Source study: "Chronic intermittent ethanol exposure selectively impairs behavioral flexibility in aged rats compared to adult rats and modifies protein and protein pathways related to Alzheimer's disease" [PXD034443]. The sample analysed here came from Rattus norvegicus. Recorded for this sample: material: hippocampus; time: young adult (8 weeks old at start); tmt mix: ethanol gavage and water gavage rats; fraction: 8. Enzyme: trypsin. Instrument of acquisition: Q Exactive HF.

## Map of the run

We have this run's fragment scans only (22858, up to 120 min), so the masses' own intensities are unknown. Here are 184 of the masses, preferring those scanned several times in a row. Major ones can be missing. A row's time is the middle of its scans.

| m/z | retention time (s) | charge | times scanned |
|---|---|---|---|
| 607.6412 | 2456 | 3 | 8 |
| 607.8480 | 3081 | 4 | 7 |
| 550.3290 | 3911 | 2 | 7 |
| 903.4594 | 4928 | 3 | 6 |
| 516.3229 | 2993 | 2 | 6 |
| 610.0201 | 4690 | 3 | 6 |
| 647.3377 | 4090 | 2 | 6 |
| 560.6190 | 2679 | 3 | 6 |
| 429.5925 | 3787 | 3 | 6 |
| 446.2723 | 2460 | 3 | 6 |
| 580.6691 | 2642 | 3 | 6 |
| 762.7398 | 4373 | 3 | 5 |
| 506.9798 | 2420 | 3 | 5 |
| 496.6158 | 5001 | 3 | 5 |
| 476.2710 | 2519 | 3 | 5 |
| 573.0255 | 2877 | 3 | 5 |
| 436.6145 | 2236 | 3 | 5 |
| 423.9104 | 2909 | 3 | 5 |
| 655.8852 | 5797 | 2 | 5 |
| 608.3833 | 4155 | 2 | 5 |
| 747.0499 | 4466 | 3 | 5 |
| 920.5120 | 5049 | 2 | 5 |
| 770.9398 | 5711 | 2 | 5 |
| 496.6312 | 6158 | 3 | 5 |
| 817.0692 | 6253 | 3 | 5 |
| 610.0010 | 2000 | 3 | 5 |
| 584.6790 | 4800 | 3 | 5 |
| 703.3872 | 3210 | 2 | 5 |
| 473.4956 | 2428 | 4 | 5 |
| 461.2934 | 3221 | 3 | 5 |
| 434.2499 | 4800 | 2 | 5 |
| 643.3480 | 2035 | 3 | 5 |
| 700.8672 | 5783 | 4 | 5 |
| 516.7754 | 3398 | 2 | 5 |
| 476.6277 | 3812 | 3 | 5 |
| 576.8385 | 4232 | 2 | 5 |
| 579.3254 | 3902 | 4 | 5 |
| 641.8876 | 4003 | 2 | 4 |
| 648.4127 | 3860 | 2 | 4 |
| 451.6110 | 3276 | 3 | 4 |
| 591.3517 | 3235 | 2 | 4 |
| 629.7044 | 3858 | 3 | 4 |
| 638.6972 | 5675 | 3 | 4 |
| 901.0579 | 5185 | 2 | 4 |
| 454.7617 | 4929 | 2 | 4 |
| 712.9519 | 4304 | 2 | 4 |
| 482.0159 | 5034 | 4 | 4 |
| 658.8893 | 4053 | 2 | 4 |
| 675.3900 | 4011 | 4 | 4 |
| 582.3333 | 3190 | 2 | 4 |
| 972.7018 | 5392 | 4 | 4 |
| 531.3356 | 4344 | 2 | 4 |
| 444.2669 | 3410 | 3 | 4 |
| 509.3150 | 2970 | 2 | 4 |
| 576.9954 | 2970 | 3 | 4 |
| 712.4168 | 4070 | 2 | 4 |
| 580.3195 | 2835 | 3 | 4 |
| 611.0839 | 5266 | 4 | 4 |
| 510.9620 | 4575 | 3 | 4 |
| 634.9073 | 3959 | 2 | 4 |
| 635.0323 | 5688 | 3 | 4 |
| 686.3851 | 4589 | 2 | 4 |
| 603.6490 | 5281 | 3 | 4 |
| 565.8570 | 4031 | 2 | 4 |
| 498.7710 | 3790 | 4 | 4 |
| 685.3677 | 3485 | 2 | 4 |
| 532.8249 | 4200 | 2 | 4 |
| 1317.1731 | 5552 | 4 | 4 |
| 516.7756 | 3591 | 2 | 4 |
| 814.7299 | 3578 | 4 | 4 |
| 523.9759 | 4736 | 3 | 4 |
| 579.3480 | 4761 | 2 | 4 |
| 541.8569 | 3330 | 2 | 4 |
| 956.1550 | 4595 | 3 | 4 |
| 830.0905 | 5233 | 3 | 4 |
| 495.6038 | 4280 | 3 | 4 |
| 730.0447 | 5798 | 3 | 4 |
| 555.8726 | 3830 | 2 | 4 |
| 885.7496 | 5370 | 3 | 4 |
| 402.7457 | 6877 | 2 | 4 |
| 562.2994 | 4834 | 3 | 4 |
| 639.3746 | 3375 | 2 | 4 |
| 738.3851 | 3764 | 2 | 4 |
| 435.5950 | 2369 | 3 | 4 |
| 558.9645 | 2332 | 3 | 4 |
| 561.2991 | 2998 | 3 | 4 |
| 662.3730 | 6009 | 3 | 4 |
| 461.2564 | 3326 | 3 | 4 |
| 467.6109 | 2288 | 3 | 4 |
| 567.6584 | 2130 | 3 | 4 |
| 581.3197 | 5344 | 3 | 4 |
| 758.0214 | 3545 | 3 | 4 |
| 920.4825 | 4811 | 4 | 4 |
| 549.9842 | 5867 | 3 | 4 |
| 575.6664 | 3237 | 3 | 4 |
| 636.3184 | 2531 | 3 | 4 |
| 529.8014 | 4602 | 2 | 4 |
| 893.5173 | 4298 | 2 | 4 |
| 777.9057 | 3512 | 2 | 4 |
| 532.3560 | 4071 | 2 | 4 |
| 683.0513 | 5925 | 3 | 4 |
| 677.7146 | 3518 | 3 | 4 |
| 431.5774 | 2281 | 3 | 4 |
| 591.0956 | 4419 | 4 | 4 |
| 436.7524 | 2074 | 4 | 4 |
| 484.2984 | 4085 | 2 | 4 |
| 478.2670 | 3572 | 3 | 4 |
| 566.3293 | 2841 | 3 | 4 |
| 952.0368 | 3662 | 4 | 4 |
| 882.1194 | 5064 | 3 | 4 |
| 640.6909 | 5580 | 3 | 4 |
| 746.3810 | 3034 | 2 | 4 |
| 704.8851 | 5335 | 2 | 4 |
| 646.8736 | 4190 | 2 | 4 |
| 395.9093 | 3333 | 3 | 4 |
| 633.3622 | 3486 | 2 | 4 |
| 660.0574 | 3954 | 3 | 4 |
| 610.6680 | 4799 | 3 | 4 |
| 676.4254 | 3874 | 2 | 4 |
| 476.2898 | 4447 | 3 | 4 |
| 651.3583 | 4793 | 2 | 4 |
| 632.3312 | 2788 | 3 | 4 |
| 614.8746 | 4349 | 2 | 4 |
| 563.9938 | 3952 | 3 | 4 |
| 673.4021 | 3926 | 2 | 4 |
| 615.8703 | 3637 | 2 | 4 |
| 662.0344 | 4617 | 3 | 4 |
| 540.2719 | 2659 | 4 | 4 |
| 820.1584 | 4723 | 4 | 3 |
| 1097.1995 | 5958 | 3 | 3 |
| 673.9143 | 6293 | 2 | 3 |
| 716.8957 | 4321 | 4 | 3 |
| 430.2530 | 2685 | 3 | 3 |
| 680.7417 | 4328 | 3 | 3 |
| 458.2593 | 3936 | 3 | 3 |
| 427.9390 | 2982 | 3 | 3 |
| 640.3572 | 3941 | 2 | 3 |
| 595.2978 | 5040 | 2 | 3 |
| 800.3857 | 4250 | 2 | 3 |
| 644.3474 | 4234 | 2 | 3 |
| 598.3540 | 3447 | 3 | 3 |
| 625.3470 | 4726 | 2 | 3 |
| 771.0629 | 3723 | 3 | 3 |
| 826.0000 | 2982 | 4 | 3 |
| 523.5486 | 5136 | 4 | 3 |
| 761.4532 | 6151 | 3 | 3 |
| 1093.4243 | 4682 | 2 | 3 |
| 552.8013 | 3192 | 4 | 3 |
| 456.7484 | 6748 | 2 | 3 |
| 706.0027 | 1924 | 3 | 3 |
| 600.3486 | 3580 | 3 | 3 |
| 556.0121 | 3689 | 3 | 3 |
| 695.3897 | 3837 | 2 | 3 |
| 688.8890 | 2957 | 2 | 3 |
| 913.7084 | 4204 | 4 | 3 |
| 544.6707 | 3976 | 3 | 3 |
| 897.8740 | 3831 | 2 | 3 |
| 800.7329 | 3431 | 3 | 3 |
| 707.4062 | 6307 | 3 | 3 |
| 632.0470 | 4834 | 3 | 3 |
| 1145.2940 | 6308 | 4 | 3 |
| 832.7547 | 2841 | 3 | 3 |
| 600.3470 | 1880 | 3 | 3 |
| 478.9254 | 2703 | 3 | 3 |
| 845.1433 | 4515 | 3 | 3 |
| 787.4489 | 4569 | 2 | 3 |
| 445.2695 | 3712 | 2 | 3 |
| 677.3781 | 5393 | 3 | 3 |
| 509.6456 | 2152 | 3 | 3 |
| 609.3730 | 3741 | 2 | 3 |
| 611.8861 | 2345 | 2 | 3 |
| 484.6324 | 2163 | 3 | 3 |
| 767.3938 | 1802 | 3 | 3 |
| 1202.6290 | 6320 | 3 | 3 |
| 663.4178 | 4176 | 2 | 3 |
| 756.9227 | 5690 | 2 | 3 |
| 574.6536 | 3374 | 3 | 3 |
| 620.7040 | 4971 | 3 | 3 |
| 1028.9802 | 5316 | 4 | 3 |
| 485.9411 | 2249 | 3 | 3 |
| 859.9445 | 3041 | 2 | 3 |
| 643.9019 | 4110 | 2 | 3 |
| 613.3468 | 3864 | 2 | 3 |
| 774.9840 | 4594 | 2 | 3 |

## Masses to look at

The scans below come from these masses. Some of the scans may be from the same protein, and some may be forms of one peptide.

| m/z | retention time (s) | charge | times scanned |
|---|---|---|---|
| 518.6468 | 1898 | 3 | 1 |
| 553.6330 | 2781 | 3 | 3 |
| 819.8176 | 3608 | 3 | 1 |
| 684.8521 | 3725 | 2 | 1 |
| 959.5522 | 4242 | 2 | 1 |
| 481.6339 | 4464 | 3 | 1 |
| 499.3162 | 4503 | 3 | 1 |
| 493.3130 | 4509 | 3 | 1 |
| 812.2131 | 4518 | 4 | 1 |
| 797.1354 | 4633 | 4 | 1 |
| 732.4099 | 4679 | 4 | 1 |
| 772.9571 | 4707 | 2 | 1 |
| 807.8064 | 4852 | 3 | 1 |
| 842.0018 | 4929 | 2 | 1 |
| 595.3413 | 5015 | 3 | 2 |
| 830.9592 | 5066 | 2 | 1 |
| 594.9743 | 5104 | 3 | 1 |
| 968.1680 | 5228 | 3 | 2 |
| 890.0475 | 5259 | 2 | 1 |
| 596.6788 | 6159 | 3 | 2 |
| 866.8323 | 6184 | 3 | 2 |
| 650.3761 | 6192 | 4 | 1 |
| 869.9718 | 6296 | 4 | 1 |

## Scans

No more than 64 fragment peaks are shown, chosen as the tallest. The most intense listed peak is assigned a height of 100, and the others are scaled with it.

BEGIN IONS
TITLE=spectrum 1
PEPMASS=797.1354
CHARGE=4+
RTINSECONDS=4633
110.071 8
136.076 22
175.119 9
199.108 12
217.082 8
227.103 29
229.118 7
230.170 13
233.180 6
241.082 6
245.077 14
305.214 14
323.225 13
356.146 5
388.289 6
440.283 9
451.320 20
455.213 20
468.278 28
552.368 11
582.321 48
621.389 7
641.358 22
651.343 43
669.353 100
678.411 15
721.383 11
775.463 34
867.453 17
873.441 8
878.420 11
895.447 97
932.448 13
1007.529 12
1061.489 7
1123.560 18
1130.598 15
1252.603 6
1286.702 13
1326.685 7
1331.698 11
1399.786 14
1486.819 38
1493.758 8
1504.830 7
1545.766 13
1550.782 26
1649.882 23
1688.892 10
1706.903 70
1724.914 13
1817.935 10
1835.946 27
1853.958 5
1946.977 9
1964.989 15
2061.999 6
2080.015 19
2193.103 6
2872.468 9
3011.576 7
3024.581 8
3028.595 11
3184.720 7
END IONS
Ion assignments:
136.076  imm Y
199.108  int(PE-CO)
217.082  int(DE-CO)
227.103  int(PE)
229.118  int(LD)
245.077  int(DE)
305.214  whole tag
356.146  int(PEE)
440.283  a1+
451.320  y1+
455.213  int(PELD)
468.278  b1+
552.368  y2+
582.321  b2+
621.389  y3-H3PO4+
641.358  a3+
651.343  b3-H2O+
669.353  b3+
678.411  y4-H3PO4+
775.463  y5-H3PO4+
867.453  a5+
873.441  y5+
878.420  b5-NH3+
895.447  b5+
1123.560  b7+
1130.598  y8-H3PO4+
1252.603  b8+
1286.702  y9-H3PO4+
1399.786  y10-H3PO4+
1486.819  y11-H3PO4+
1649.882  y12-H3PO4+
1706.903  y13-H3PO4+
1835.946  y14-H3PO4+
1964.989  y15-H3PO4+
2080.015  y16-H3PO4+
2193.103  y17-H3PO4+
Possible identities:
1. (+304.21)-YNSPELDEEGYSIRPEEPGS(+79.97)TK(+304.21): 0.95

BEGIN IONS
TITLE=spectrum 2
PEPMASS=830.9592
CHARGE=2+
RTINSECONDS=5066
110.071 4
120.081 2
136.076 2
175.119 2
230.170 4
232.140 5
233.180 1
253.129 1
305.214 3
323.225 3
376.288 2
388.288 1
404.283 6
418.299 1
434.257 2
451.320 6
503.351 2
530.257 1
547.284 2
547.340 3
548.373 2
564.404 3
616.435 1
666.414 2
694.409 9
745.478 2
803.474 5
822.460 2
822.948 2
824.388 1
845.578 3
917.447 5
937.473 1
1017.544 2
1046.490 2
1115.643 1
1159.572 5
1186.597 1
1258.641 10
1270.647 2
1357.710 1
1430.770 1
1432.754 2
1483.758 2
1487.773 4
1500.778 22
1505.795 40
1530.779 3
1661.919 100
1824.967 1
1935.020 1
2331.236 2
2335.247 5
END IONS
Ion assignments:
175.119  y1+
232.140  y2+
305.214  whole tag
376.288  a1+
404.283  b1+
1017.544  b6+
1186.597  y10+
Possible identities:
1. (+304.21)-VANWNQIIAN(+0.98)GR: 0.50

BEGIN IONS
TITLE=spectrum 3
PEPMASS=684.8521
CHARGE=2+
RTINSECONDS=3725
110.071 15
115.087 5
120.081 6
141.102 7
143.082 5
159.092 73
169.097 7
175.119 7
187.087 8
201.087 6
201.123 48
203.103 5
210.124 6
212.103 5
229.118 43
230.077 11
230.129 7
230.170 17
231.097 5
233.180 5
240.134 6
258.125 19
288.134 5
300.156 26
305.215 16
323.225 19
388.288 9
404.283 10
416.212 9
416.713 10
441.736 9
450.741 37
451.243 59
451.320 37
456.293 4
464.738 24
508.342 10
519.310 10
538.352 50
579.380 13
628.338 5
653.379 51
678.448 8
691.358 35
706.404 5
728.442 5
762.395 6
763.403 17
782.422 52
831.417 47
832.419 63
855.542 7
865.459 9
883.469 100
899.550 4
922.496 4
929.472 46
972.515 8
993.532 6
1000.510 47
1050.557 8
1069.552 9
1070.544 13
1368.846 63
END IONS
Ion assignments:
159.092  imm W
201.123  a2+
229.118  b2+
300.156  b3+
305.215  whole tag
451.320  y1+
538.352  y2+
653.379  y3+
782.422  y4+
865.459  y5-H2O+
883.469  y5+
1069.552  y6+
Possible identities:
1. DIAWTEDSK(+304.21): 0.99

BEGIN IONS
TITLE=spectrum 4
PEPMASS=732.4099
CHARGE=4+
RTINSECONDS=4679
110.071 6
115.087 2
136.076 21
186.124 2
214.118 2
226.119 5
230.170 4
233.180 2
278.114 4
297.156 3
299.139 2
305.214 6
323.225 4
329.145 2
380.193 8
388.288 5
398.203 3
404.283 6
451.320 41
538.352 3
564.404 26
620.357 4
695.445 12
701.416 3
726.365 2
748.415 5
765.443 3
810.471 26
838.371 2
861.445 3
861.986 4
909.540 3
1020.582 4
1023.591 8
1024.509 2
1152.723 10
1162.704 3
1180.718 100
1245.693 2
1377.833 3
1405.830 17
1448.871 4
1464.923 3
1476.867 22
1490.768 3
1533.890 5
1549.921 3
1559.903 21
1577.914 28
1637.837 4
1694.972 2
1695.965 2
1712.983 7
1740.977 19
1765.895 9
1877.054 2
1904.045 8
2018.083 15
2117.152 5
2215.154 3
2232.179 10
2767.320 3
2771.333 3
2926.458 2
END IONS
Ion assignments:
136.076  imm Y
186.124  int(NV-CO)
214.118  int(NV)
226.119  int(PQ)
278.114  int(YN)
297.156  int(PQA)
305.214  whole tag
329.145  int(NVD)
398.203  int(PQAT)
404.283  b1+
451.320  y1+
564.404  y2+
620.357  b3+
695.445  y3+
748.415  b4+
810.471  y4+
861.986  b10-H2O++
909.540  y5+
1023.591  y6+
1152.723  a5+
1162.704  b5-H2O+
1180.718  b5+
1377.833  a7+
1405.830  b7+
1448.871  a8+
1476.867  b8+
1549.921  a9+
1559.903  b9-H2O+
1577.914  b9+
1712.983  a10+
1740.977  b10+
1904.045  b11+
2018.083  b12+
2117.152  b13+
2215.154  b14-NH3+
2232.179  b14+
Possible identities:
1. (+304.21)-VSEQK(+304.21)PQATYYNVDMLK(+304.21): 0.99

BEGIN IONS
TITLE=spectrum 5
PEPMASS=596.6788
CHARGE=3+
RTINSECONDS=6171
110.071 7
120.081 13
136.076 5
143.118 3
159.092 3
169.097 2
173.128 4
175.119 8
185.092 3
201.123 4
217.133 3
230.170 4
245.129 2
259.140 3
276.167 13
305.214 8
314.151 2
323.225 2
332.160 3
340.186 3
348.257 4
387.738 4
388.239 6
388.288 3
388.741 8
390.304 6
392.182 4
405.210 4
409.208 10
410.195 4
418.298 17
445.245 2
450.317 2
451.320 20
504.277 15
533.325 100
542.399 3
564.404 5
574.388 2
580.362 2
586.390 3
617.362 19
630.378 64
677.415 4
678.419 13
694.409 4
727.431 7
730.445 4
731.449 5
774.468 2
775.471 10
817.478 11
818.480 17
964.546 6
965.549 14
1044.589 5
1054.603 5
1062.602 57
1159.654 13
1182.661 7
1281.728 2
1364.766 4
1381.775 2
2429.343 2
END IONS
Ion assignments:
120.081  imm F
173.128  int(SL-CO)
175.119  y1+
201.123  int(SL)
217.133  int(PF-CO)
245.129  int(PF)
259.140  y2-NH3+
276.167  y2+
305.214  whole tag
314.151  int(PFS-H2O)
332.160  int(PFS)
390.304  a1+
405.210  y3+
418.298  b1+
445.245  int(PFSL)
504.277  y4+
533.325  b2+
617.362  y5+
630.378  b3+
727.431  b4+
730.445  y6+
817.478  y7+
964.546  y8+
Possible identities:
1. (+304.21)-LDPPPFSLIVETR: 0.99

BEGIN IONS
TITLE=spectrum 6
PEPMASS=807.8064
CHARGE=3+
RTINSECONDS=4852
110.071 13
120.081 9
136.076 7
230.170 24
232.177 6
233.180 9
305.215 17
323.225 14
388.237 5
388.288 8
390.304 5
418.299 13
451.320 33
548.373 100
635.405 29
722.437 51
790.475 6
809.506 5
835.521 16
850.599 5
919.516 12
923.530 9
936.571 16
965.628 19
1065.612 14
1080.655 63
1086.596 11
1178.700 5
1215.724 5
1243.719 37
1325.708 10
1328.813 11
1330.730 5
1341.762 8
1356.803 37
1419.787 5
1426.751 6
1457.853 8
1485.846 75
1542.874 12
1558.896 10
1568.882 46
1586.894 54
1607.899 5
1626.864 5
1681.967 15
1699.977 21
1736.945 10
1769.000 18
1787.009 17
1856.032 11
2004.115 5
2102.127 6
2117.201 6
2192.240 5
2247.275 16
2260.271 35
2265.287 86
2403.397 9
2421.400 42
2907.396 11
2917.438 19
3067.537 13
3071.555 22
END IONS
Ion assignments:
136.076  imm Y
305.215  whole tag
390.304  a1+
418.299  b1+
451.320  y1+
548.373  y2+
635.405  y3+
722.437  y4+
835.521  y5+
850.599  b2+
936.571  y6+
965.628  b3+
1065.612  y7+
1080.655  b4+
1178.700  y8+
1215.724  a5+
1243.719  b5+
1328.813  a6+
1341.762  y9+
1356.803  b6+
1457.853  a7+
1485.846  b7+
1558.896  a8+
1568.882  b8-H2O+
1586.894  b8+
1681.967  b9-H2O+
1699.977  b9+
1769.000  b10-H2O+
1787.009  b10+
1856.032  b11-H2O+
2004.115  y12+
2421.400  prec+
Possible identities:
1. (+304.21)-IK(+304.21)DDYLETLSSPK(+304.21): 0.99

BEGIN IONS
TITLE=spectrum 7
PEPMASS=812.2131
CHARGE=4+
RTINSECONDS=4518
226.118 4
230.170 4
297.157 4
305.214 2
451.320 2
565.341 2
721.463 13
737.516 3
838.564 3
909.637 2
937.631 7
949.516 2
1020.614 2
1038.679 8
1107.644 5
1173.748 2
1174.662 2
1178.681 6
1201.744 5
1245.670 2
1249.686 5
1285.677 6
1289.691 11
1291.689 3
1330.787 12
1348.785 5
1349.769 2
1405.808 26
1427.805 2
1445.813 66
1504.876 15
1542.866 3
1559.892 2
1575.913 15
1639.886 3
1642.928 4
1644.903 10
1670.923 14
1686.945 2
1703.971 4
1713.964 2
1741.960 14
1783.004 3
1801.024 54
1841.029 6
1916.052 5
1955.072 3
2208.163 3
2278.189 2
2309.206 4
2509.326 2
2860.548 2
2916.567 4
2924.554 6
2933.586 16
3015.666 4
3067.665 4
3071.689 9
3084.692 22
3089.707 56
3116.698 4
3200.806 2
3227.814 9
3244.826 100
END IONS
Ion assignments:
226.118  int(PQ)
297.157  int(PQA)
305.214  whole tag
451.320  y1+
721.463  y3+
737.516  b1+
838.564  b2+
909.637  a3+
937.631  b3+
1020.614  y6+
1038.679  b4+
1107.644  y7+
1173.748  a5+
1178.681  y8+
1201.744  b5+
1330.787  b6+
1348.785  y10+
1405.808  y11+
1427.805  b7-H2O+
1445.813  b7+
1504.876  y12+
1542.866  b8+
1575.913  y13+
1642.928  a9+
1670.923  b9+
1686.945  y14-NH3+
1703.971  y14+
1713.964  a10+
1741.960  b10+
1783.004  y15-H2O+
1801.024  y15+
1841.029  b11+
1916.052  y16+
1955.072  b13+
2208.163  y18+
2309.206  y19+
2509.326  y21+
Possible identities:
1. (+304.21)-K(+304.21)TVTYEDPQAVGGLASALDNRK(+304.21): 0.99

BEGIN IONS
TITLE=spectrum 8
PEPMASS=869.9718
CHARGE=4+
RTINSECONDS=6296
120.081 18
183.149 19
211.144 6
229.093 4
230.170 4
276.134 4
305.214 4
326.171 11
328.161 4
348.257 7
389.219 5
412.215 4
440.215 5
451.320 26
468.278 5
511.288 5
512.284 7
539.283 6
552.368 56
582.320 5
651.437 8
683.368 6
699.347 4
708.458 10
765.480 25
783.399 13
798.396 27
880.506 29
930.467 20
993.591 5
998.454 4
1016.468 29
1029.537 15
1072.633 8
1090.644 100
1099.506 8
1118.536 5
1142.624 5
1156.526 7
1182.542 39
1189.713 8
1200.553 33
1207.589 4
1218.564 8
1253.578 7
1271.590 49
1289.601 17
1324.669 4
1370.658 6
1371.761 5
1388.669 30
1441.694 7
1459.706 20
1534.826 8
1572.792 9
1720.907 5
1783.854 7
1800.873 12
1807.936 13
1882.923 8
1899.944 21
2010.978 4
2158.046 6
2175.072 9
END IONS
Ion assignments:
120.081  imm F
183.149  int(PI-CO)
211.144  int(PI)
229.093  int(NN)
276.134  int(QF)
305.214  whole tag
326.171  int(PID)
328.161  int(NNV)
389.219  int(QFL)
440.215  int(PIDGG)
451.320  y1+
468.278  b1+
539.283  int(PIDGGV)
552.368  y2+
582.320  b2+
651.437  y3+
683.368  b3+
708.458  y4+
765.480  y5+
798.396  b4+
880.506  y6+
993.591  y7+
998.454  b6-H2O+
1016.468  b6+
1072.633  y8-H2O+
1090.644  y8+
1099.506  b7-H2O+
1189.713  y9+
1200.553  b8-H2O+
1218.564  b8+
1271.590  b9-H2O+
1289.601  b9+
1324.669  b10-CH4SO+
1370.658  b10-H2O+
1388.669  b10+
1441.694  b11-H2O+
1459.706  b11+
1572.792  b12+
1783.854  b14-NH3+
1800.873  b14+
1882.923  b15-NH3+
1899.944  b15+
2010.978  b16-NH3+
2158.046  b17-NH3+
2175.072  b17+
Possible identities:
1. (+304.21)-YNTDAM(+15.99)TTAVALNNVQFLVPIDGGVTK(+304.21): 0.99
Probably mixed in: (+304.21)-EYWFVLTAENLSWYK(+304.21)DDEEK(+304.21), 4+, precursor 870.21. Ions: b3+ 783.399, b4+ 930.467, b5+ 1029.537, b6+ 1142.624, y6+ 1371.761, y7+ 1534.826, y8+ 1720.907, y9+ 1807.936

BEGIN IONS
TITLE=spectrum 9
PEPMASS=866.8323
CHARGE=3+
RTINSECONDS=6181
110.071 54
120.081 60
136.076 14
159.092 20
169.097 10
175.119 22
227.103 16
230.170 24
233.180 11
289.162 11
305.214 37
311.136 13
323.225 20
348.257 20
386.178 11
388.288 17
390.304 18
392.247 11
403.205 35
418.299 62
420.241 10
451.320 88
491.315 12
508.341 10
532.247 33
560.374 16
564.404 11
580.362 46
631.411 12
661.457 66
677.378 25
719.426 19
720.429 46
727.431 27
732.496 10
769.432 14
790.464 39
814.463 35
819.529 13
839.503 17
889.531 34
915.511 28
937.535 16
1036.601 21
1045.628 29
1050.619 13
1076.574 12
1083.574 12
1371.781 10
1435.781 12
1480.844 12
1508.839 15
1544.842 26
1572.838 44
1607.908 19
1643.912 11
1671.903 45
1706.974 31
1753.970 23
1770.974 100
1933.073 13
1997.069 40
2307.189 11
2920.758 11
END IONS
Ion assignments:
120.081  imm F
159.092  imm W
305.214  whole tag
451.320  y1+
564.404  y2+
661.457  y3+
677.378  b3+
732.496  y4+
790.464  b4+
819.529  y5+
889.531  b5+
1036.601  b6+
1045.628  y7+
Possible identities:
1. K(+304.21)EDLVFIFWAPESAPLK(+304.21): 0.99

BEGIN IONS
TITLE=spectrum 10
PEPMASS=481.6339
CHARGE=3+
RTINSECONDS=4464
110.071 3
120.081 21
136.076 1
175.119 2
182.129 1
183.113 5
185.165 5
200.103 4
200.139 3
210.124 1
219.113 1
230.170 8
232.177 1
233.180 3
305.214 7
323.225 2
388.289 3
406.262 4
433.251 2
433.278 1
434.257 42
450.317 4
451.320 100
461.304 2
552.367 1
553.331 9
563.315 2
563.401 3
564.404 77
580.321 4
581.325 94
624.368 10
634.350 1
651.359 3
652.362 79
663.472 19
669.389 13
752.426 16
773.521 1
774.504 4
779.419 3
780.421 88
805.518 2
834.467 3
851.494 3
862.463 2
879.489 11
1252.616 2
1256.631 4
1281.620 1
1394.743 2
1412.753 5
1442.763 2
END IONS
Ion assignments:
120.081  imm F
200.103  int(AQ)
219.113  int(FA)
305.214  whole tag
406.262  a1+
434.257  b1+
451.320  y1+
553.331  a2+
563.315  b2-H2O+
564.404  y2+
581.325  b2+
624.368  a3+
634.350  b3-H2O+
652.362  b3+
663.472  y3+
752.426  a4+
773.521  y4-H2O+
774.504  y4-NH3+
780.421  b4+
851.494  a5+
862.463  b5-NH3+
879.489  b5+
Possible identities:
1. (+304.21)-EFAQVIK(+304.21): 0.99

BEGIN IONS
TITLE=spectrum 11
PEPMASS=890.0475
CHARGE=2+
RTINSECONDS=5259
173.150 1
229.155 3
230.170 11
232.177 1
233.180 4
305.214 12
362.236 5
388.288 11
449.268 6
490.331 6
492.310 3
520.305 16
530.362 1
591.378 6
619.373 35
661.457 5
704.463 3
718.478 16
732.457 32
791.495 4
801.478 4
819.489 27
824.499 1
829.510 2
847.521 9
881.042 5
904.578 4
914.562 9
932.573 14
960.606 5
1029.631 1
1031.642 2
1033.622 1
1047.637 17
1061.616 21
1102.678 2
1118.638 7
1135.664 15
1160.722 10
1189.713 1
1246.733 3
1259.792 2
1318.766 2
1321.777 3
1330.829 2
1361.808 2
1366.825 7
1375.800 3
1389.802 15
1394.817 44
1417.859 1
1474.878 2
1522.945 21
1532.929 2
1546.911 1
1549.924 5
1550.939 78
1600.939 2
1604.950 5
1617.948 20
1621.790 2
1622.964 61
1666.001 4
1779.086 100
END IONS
Ion assignments:
229.155  y2+
305.214  whole tag
362.236  b1+
449.268  b2+
490.331  int(GK(+304.21))
492.310  a3+
520.305  b3+
530.362  int(K(+304.21)P)
591.378  a4+
619.373  b4+
661.457  y3+
704.463  a5+
718.478  y4+
732.457  b5+
791.495  a6+
801.478  b6-H2O+
819.489  b6+
824.499  b11++
829.510  y5-H2O+
847.521  y5+
881.042  prec-H2O++
904.578  a7+
914.562  b7-H2O+
932.573  b7+
960.606  y6+
1029.631  y7-H2O+
1033.622  a8+
1047.637  y7+
1061.616  b8+
1118.638  b9+
1160.722  y8+
1259.792  y9+
1330.829  y10+
1417.859  y11+
1522.945  a10+
1532.929  b10-H2O+
1550.939  b10+
1779.086  prec+
Possible identities:
1. (+304.21)-GSAVISLEGK(+304.21)PL: 0.99

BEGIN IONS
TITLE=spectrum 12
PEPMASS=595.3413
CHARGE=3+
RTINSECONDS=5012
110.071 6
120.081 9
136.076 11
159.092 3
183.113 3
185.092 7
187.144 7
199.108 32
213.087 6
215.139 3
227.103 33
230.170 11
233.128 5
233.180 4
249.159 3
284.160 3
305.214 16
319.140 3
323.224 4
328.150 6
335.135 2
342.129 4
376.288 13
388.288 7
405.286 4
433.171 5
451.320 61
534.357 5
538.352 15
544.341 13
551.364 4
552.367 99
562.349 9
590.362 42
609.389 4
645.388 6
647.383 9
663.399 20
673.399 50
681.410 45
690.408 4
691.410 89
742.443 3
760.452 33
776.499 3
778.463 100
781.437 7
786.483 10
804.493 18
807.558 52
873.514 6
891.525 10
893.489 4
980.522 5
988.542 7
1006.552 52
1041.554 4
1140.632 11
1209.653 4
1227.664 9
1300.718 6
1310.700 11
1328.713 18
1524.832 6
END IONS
Ion assignments:
159.092  imm W
185.092  int(DP-CO)
187.144  int(TL-CO)
199.108  int(PE-CO)
213.087  int(DP)
215.139  int(TL)
227.103  int(PE)
305.214  whole tag
328.150  int(PET)
342.129  int(DPE)
376.288  a1+
451.320  y1+
534.357  y2-H2O+
552.367  y2+
590.362  b2+
663.399  y3-H2O+
673.399  b3-H2O+
681.410  y3+
691.410  b3+
760.452  y4-H2O+
776.499  a4+
778.463  y4+
786.483  b4-H2O+
804.493  b4+
873.514  b5-H2O+
891.525  b5+
893.489  y5+
980.522  y6+
988.542  b6-H2O+
1006.552  b6+
Possible identities:
1. (+304.21)-VWTLSDPETK(+304.21): 0.99

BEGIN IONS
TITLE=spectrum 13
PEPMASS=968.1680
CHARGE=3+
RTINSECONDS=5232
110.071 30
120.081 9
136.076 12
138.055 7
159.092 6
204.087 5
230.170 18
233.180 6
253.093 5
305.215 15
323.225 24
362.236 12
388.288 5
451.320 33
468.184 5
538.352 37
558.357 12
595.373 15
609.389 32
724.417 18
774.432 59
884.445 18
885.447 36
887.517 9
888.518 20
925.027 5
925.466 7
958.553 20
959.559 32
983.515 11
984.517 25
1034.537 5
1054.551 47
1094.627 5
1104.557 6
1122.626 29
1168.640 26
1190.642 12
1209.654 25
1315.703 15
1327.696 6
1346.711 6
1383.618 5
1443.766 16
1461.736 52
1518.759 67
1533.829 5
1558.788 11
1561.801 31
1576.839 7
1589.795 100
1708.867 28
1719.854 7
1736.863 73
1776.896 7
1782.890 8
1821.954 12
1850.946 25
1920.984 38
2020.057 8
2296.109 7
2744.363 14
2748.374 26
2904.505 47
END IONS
Ion assignments:
110.071  imm H
120.081  imm F
136.076  imm Y
305.215  whole tag
362.236  b1+
451.320  y1+
538.352  y2+
558.357  b3+
609.389  y3+
724.417  y4+
774.432  b5+
884.445  y5+
887.517  b6+
958.553  b7+
983.515  y6+
1054.551  y7+
1190.642  b9-H2O+
1327.696  b10-H2O+
Possible identities:
1. (+304.21)-GPVTDLAYSHDGAFLAVC(+57.02)DASK(+304.21): 0.99

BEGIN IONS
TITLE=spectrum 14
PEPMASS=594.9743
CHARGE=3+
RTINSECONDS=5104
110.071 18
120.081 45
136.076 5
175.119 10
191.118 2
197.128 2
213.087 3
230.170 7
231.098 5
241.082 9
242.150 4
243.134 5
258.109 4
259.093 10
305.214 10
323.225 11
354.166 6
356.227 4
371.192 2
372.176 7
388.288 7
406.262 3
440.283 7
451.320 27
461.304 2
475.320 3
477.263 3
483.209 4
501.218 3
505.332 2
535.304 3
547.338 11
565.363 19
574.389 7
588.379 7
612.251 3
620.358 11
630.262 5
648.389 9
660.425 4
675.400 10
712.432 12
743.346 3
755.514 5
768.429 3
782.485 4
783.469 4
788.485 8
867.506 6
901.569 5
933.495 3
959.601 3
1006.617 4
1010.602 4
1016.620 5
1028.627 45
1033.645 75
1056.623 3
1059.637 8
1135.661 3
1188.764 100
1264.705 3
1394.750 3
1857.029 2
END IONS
Ion assignments:
120.081  imm F
231.098  a2+
241.082  b2-H2O+
259.093  b2+
305.214  whole tag
354.166  b3-H2O+
371.192  int(ELQ)
372.176  b3+
451.320  y1+
483.209  b4-H2O+
501.218  b4+
565.363  y2+
612.251  b5-H2O+
630.262  b5+
712.432  y3+
743.346  b6+
783.469  y4+
Possible identities:
1. EELEELQEAFNK(+304.21): 0.99

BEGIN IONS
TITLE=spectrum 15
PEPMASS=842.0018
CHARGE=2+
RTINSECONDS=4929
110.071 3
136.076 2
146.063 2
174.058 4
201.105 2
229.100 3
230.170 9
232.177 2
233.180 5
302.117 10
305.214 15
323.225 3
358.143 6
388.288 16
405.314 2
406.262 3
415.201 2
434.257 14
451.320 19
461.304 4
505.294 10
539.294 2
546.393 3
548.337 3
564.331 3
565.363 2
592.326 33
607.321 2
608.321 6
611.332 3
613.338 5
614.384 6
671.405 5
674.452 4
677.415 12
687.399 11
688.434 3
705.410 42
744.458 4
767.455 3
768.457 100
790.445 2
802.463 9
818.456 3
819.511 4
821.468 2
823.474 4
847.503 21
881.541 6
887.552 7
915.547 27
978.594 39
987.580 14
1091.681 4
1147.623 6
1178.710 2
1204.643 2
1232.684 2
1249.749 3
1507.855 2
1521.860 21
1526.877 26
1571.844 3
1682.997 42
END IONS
Ion assignments:
136.076  imm Y
305.214  whole tag
406.262  a1+
434.257  b1+
451.320  y1+
505.294  b2+
564.331  a3+
592.326  b3+
614.384  y2+
671.405  y3+
677.415  a4+
687.399  b4-H2O+
705.410  b4+
768.457  y4+
802.463  b5+
881.541  y5+
887.552  a6+
915.547  b6+
978.594  y6+
1091.681  y7+
1178.710  y8+
1232.684  b9+
1249.749  y9+
1682.997  prec+
Possible identities:
1. (+304.21)-EASLPLPGYK(+304.21): 0.99

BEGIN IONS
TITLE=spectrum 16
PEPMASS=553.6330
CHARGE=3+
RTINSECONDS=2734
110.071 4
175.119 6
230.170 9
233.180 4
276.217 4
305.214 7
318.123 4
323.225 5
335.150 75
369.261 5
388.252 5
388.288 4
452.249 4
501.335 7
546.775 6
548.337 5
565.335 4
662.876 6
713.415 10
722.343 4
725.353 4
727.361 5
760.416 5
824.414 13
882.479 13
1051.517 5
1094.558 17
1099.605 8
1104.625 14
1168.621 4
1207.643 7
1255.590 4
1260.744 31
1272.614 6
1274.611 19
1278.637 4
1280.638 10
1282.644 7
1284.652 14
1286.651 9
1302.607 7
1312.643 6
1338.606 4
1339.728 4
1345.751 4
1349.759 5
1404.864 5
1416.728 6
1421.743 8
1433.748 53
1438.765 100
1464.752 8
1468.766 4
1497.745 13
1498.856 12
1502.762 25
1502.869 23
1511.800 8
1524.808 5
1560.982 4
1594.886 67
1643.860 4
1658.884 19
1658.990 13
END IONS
Ion assignments:
175.119  y1+
305.214  whole tag
318.123  y2-NH3+
335.150  y2+
452.249  b1+
501.335  b2-CH4SO+
565.335  b2+
662.876  b6++
713.415  b4-CH4SO+
882.479  y4+
1094.558  y6+
1207.643  y7+
1260.744  b6-CH4SO+
1658.884  prec+
Possible identities:
1. (+304.21)-M(+15.99)LPDK(+304.21)DC(+57.02)R: 0.99

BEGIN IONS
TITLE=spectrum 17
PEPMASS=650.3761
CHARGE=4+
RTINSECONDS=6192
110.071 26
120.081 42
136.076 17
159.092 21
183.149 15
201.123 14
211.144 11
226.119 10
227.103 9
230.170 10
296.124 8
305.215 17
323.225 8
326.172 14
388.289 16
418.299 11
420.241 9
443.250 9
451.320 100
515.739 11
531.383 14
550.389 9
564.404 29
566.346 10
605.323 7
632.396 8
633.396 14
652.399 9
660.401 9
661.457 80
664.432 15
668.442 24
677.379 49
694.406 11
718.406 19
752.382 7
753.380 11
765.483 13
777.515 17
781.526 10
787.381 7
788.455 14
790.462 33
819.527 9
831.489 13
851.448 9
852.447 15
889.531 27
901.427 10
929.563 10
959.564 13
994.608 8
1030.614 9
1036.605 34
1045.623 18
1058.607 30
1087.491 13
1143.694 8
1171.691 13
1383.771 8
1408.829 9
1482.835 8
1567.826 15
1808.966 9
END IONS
Same neutral mass as scan 9, in a different charge state and at about the same time. Shared peaks include scan 9's b4+, b5+, b6+, y1+, y2+, y3+, y5+ and y7+.
Ion assignments:
120.081  imm F
159.092  imm W
183.149  int(PL-CO)
211.144  int(PL)
227.103  int(PE)
305.215  whole tag
451.320  y1+
564.404  y2+
566.346  b7-H2O++
661.457  y3+
677.379  b3+
790.462  b4+
819.527  y5+
889.531  b5+
1036.605  b6+
1045.623  y7+
1482.835  b9+
Possible identities:
1. K(+304.21)EDLVFIFWAPESAPLK(+304.21): 0.95

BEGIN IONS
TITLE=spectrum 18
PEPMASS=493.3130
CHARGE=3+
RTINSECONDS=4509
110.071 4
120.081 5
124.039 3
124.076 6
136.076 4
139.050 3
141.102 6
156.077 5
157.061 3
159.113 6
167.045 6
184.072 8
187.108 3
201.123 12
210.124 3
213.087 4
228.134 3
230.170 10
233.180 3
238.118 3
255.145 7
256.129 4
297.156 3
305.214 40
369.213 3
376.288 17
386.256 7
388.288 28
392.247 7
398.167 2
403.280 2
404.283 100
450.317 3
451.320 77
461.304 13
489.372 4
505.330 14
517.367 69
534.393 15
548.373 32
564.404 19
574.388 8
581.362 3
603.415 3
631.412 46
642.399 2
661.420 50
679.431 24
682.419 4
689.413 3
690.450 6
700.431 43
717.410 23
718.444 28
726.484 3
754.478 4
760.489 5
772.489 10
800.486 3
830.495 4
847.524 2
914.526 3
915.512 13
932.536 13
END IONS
Ion assignments:
159.113  int(SV-CO)
187.108  int(SV)
228.134  int(IN)
305.214  whole tag
376.288  a1+
398.167  int(NSVD(-18.01))
404.283  b1+
451.320  y1+
489.372  a2+
517.367  b2+
564.404  y2+
603.415  a3+
631.412  b3+
661.420  y3+
690.450  a4+
700.431  b4-H2O+
718.444  b4+
760.489  y4+
800.486  b5-NH3+
830.495  y5-NH3+
847.524  y5+
914.526  b6+
Possible identities:
1. (+304.21)-VINSVD(-18.01)IK(+304.21): 0.75
2. (+304.21)-VINS(-18.01)VDIK(+304.21): 0.15
Too few site-determining ions to place the modification firmly.

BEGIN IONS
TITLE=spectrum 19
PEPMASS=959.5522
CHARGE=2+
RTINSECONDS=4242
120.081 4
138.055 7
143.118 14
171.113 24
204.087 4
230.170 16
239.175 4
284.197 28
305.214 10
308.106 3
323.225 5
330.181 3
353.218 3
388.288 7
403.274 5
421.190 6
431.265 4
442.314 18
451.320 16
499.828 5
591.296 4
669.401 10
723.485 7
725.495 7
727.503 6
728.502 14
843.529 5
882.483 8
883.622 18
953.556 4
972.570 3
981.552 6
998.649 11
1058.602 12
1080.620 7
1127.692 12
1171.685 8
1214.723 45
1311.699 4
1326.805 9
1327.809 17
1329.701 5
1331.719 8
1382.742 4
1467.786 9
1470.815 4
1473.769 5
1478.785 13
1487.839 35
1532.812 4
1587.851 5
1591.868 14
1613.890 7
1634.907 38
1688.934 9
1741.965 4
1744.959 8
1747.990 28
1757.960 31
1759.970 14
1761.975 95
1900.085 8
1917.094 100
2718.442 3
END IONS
Ion assignments:
120.081  imm F
143.118  a2+
171.113  b2+
284.197  b3+
305.214  whole tag
403.274  a4+
421.190  int(LFC(+57.02))
431.265  b4+
451.320  y1+
591.296  b5+
883.622  y2+
998.649  y3+
1127.692  y4+
1214.723  y5+
1327.809  y6+
1467.786  b10+
1470.815  y7-NH3+
1487.839  y7+
1634.907  y8+
1747.990  y9+
Possible identities:
1. AVLFC(+57.02)LSEDK(+304.21)K(+304.21): 0.99

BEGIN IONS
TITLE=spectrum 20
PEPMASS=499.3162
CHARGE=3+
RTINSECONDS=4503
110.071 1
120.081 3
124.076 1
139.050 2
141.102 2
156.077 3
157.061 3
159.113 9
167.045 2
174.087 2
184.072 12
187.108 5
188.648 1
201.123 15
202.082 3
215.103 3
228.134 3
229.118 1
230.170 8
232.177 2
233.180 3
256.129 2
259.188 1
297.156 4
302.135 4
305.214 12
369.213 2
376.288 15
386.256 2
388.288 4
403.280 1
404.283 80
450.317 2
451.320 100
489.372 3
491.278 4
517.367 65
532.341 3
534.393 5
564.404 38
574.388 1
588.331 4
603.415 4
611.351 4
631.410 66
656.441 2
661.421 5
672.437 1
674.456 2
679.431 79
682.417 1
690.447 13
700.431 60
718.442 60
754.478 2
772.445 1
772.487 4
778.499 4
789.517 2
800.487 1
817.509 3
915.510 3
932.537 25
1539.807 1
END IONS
Ion assignments:
159.113  int(SV-CO)
174.087  int(NS-CO)
184.072  int(NS-H2O)
187.108  int(SV)
201.123  int(DI-CO)
202.082  int(NS)
215.103  int(VD)
228.134  int(IN)
229.118  int(DI)
302.135  int(SVD)
305.214  whole tag
376.288  a1+
404.283  b1+
451.320  y1+
489.372  a2+
517.367  b2+
564.404  y2+
603.415  a3+
631.410  b3+
661.421  y3-H2O+
679.431  y3+
690.447  a4+
700.431  b4-H2O+
718.442  b4+
778.499  y4+
789.517  a5+
800.487  b5-NH3+
817.509  b5+
915.510  b6-NH3+
932.537  b6+
Possible identities:
1. (+304.21)-VINSVDIK(+304.21): 0.99

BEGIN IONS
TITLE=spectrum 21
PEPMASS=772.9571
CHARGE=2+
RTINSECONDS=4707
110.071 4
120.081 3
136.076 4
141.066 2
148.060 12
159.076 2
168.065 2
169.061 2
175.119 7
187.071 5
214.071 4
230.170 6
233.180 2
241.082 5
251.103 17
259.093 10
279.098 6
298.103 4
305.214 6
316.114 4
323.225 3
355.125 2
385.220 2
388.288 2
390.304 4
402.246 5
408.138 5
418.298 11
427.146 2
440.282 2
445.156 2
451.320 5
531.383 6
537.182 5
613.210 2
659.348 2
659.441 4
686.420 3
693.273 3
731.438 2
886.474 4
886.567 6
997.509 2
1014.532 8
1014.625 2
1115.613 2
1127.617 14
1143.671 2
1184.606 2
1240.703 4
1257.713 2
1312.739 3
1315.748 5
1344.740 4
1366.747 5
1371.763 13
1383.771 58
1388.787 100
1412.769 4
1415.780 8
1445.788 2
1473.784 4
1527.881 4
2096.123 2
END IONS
Ion assignments:
175.119  y1+
305.214  whole tag
385.220  y3-NH3+
390.304  a1+
402.246  y3+
418.298  b1+
531.383  b2+
659.348  y5+
659.441  b3+
886.474  y7+
886.567  b5+
997.509  y8-NH3+
1014.532  y8+
1014.625  b6+
1127.617  y9+
1143.671  b7+
1257.713  b8+
Possible identities:
1. (+304.21)-LIQNIQENIR: 0.99

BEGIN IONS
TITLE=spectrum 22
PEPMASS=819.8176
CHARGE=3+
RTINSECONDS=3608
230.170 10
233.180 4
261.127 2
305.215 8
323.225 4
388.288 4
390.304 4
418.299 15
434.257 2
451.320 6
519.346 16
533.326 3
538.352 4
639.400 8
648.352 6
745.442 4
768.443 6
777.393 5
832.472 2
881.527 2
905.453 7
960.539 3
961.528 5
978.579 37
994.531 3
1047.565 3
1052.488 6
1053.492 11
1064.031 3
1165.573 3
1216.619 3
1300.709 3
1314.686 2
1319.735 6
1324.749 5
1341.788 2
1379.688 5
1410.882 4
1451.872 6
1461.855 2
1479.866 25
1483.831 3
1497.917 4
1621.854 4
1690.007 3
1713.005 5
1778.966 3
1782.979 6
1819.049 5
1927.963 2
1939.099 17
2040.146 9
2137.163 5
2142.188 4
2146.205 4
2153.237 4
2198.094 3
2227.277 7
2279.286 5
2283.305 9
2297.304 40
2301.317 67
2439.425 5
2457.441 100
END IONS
Ion assignments:
305.215  whole tag
390.304  a1+
418.299  b1+
451.320  y1+
519.346  b2+
538.352  y2+
639.400  y3+
745.442  b4+
768.443  y4+
832.472  b5+
881.527  y5+
960.539  b6+
961.528  int(PESQSK(+304.21))
978.579  y6+
1047.565  b7+
1410.882  y7+
1451.872  a8+
1461.855  b8-H2O+
1479.866  b8+
1497.917  y8+
1690.007  b10+
1713.005  y10+
1819.049  b11+
1939.099  y12+
2040.146  y13+
2457.441  prec+
Possible identities:
1. (+304.21)-LTPESQSK(+304.21)PLETSK(+304.21): 0.99

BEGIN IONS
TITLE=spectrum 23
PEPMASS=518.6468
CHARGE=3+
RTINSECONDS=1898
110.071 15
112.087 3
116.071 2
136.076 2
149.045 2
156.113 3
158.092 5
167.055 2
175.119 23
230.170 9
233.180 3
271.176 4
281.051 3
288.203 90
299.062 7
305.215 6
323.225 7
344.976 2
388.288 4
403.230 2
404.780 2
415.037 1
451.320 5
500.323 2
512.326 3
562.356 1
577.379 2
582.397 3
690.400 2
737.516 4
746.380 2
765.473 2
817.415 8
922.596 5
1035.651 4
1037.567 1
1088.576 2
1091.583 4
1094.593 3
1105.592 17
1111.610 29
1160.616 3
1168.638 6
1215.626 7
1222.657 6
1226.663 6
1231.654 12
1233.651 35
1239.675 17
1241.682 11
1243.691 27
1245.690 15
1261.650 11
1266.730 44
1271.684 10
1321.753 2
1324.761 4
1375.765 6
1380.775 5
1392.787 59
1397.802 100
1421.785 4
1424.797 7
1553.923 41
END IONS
Ion assignments:
112.087  imm R-NH3
158.092  y1-NH3+
175.119  y1+
271.176  y2-NH3+
288.203  y2+
305.215  whole tag
403.230  y3+
404.780  b2++
512.326  b4++
737.516  b1+
746.380  y6+
817.415  y7+
922.596  b3+
1266.730  b6+
1553.923  prec+
Possible identities:
1. (+304.21)-K(+304.21)ANTQDLR: 0.99

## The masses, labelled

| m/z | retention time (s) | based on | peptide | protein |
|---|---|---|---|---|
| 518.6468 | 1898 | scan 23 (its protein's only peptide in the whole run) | (+304.21)-K(+304.21)ANTQDLR | Rock1 (rests on one peptide) |
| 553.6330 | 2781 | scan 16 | (+304.21)-M(+15.99)LPDK(+304.21)DC(+57.02)R | Cfl1 |
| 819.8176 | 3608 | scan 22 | (+304.21)-LTPESQSK(+304.21)PLETSK(+304.21) | Synj1 |
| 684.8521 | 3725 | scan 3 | DIAWTEDSK(+304.21) | Wdr1 |
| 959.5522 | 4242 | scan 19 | AVLFC(+57.02)LSEDK(+304.21)K(+304.21) | Cfl1 |
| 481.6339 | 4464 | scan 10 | (+304.21)-EFAQVIK(+304.21) | Fh |
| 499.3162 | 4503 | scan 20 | (+304.21)-VINSVDIK(+304.21) | Wdr1 |
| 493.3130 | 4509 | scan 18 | (+304.21)-VINSVD(-18.01)IK(+304.21) (site uncertain) | Wdr1 |
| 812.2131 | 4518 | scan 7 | (+304.21)-K(+304.21)TVTYEDPQAVGGLASALDNRK(+304.21) | Tom1l2 |
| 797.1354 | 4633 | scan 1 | (+304.21)-YNSPELDEEGYSIRPEEPGS(+79.97)TK(+304.21) | Sgip1 |
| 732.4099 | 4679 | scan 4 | (+304.21)-VSEQK(+304.21)PQATYYNVDMLK(+304.21) | Sgip1 |
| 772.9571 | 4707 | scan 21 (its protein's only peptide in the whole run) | (+304.21)-LIQNIQENIR | Irgm (rests on one peptide) |
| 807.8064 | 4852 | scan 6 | (+304.21)-IK(+304.21)DDYLETLSSPK(+304.21) | Sgip1 |
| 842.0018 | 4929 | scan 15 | (+304.21)-EASLPLPGYK(+304.21) | Pls1 |
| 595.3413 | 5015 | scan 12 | (+304.21)-VWTLSDPETK(+304.21) | Wdr1 |
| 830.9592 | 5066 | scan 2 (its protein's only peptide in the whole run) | (+304.21)-VANWNQIIAN(+0.98)GR (uncertain) | Irgm, if the peptide is right (rests on one peptide) |
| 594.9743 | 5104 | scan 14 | EELEELQEAFNK(+304.21) | Pls1 |
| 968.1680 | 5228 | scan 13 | (+304.21)-GPVTDLAYSHDGAFLAVC(+57.02)DASK(+304.21) | Wdr1 |
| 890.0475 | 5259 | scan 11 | (+304.21)-GSAVISLEGK(+304.21)PL | Cfl1 |
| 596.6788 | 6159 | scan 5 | (+304.21)-LDPPPFSLIVETR | Synj1 |
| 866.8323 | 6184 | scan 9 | K(+304.21)EDLVFIFWAPESAPLK(+304.21) | Cfl1 |
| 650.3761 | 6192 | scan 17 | K(+304.21)EDLVFIFWAPESAPLK(+304.21) | Cfl1 |
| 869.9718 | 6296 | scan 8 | (+304.21)-YNTDAM(+15.99)TTAVALNNVQFLVPIDGGVTK(+304.21) | Sgip1 |

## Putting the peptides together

- Scans 1, 4, 6 and 8: 4 peptides of SH3-containing GRB2-like protein 3-interacting protein 1 (Sgip1, P0DJJ3). These scans cover residues 76-97, 388-400, 658-674 and 708-734 of its 827 residues.
- Scans 3, 12, 13, 18 and 20: 4 peptides of WD repeat-containing protein 1 (Wdr1, Q5RKI0). These scans cover residues 107-115, 148-155, 490-511 and 558-567 of its 606 residues.
- Scans 5 and 22: 2 peptides of Synaptojanin-1 (Synj1, Q62910). These scans cover residues 13-25 and 1216-1229 of its 1574 residues.
- Scans 9, 11, 16, 17 and 19: 4 peptides of Cofilin-1 (Cfl1, P45592). These scans cover residues 35-45, 74-81, 96-112 and 155-166 of its 166 residues.
- Scans 14 and 15: 2 peptides of Plastin 1 (Pls1, A0A0G2QC04). These scans cover residues 11-22 and 42-51 of its 637 residues.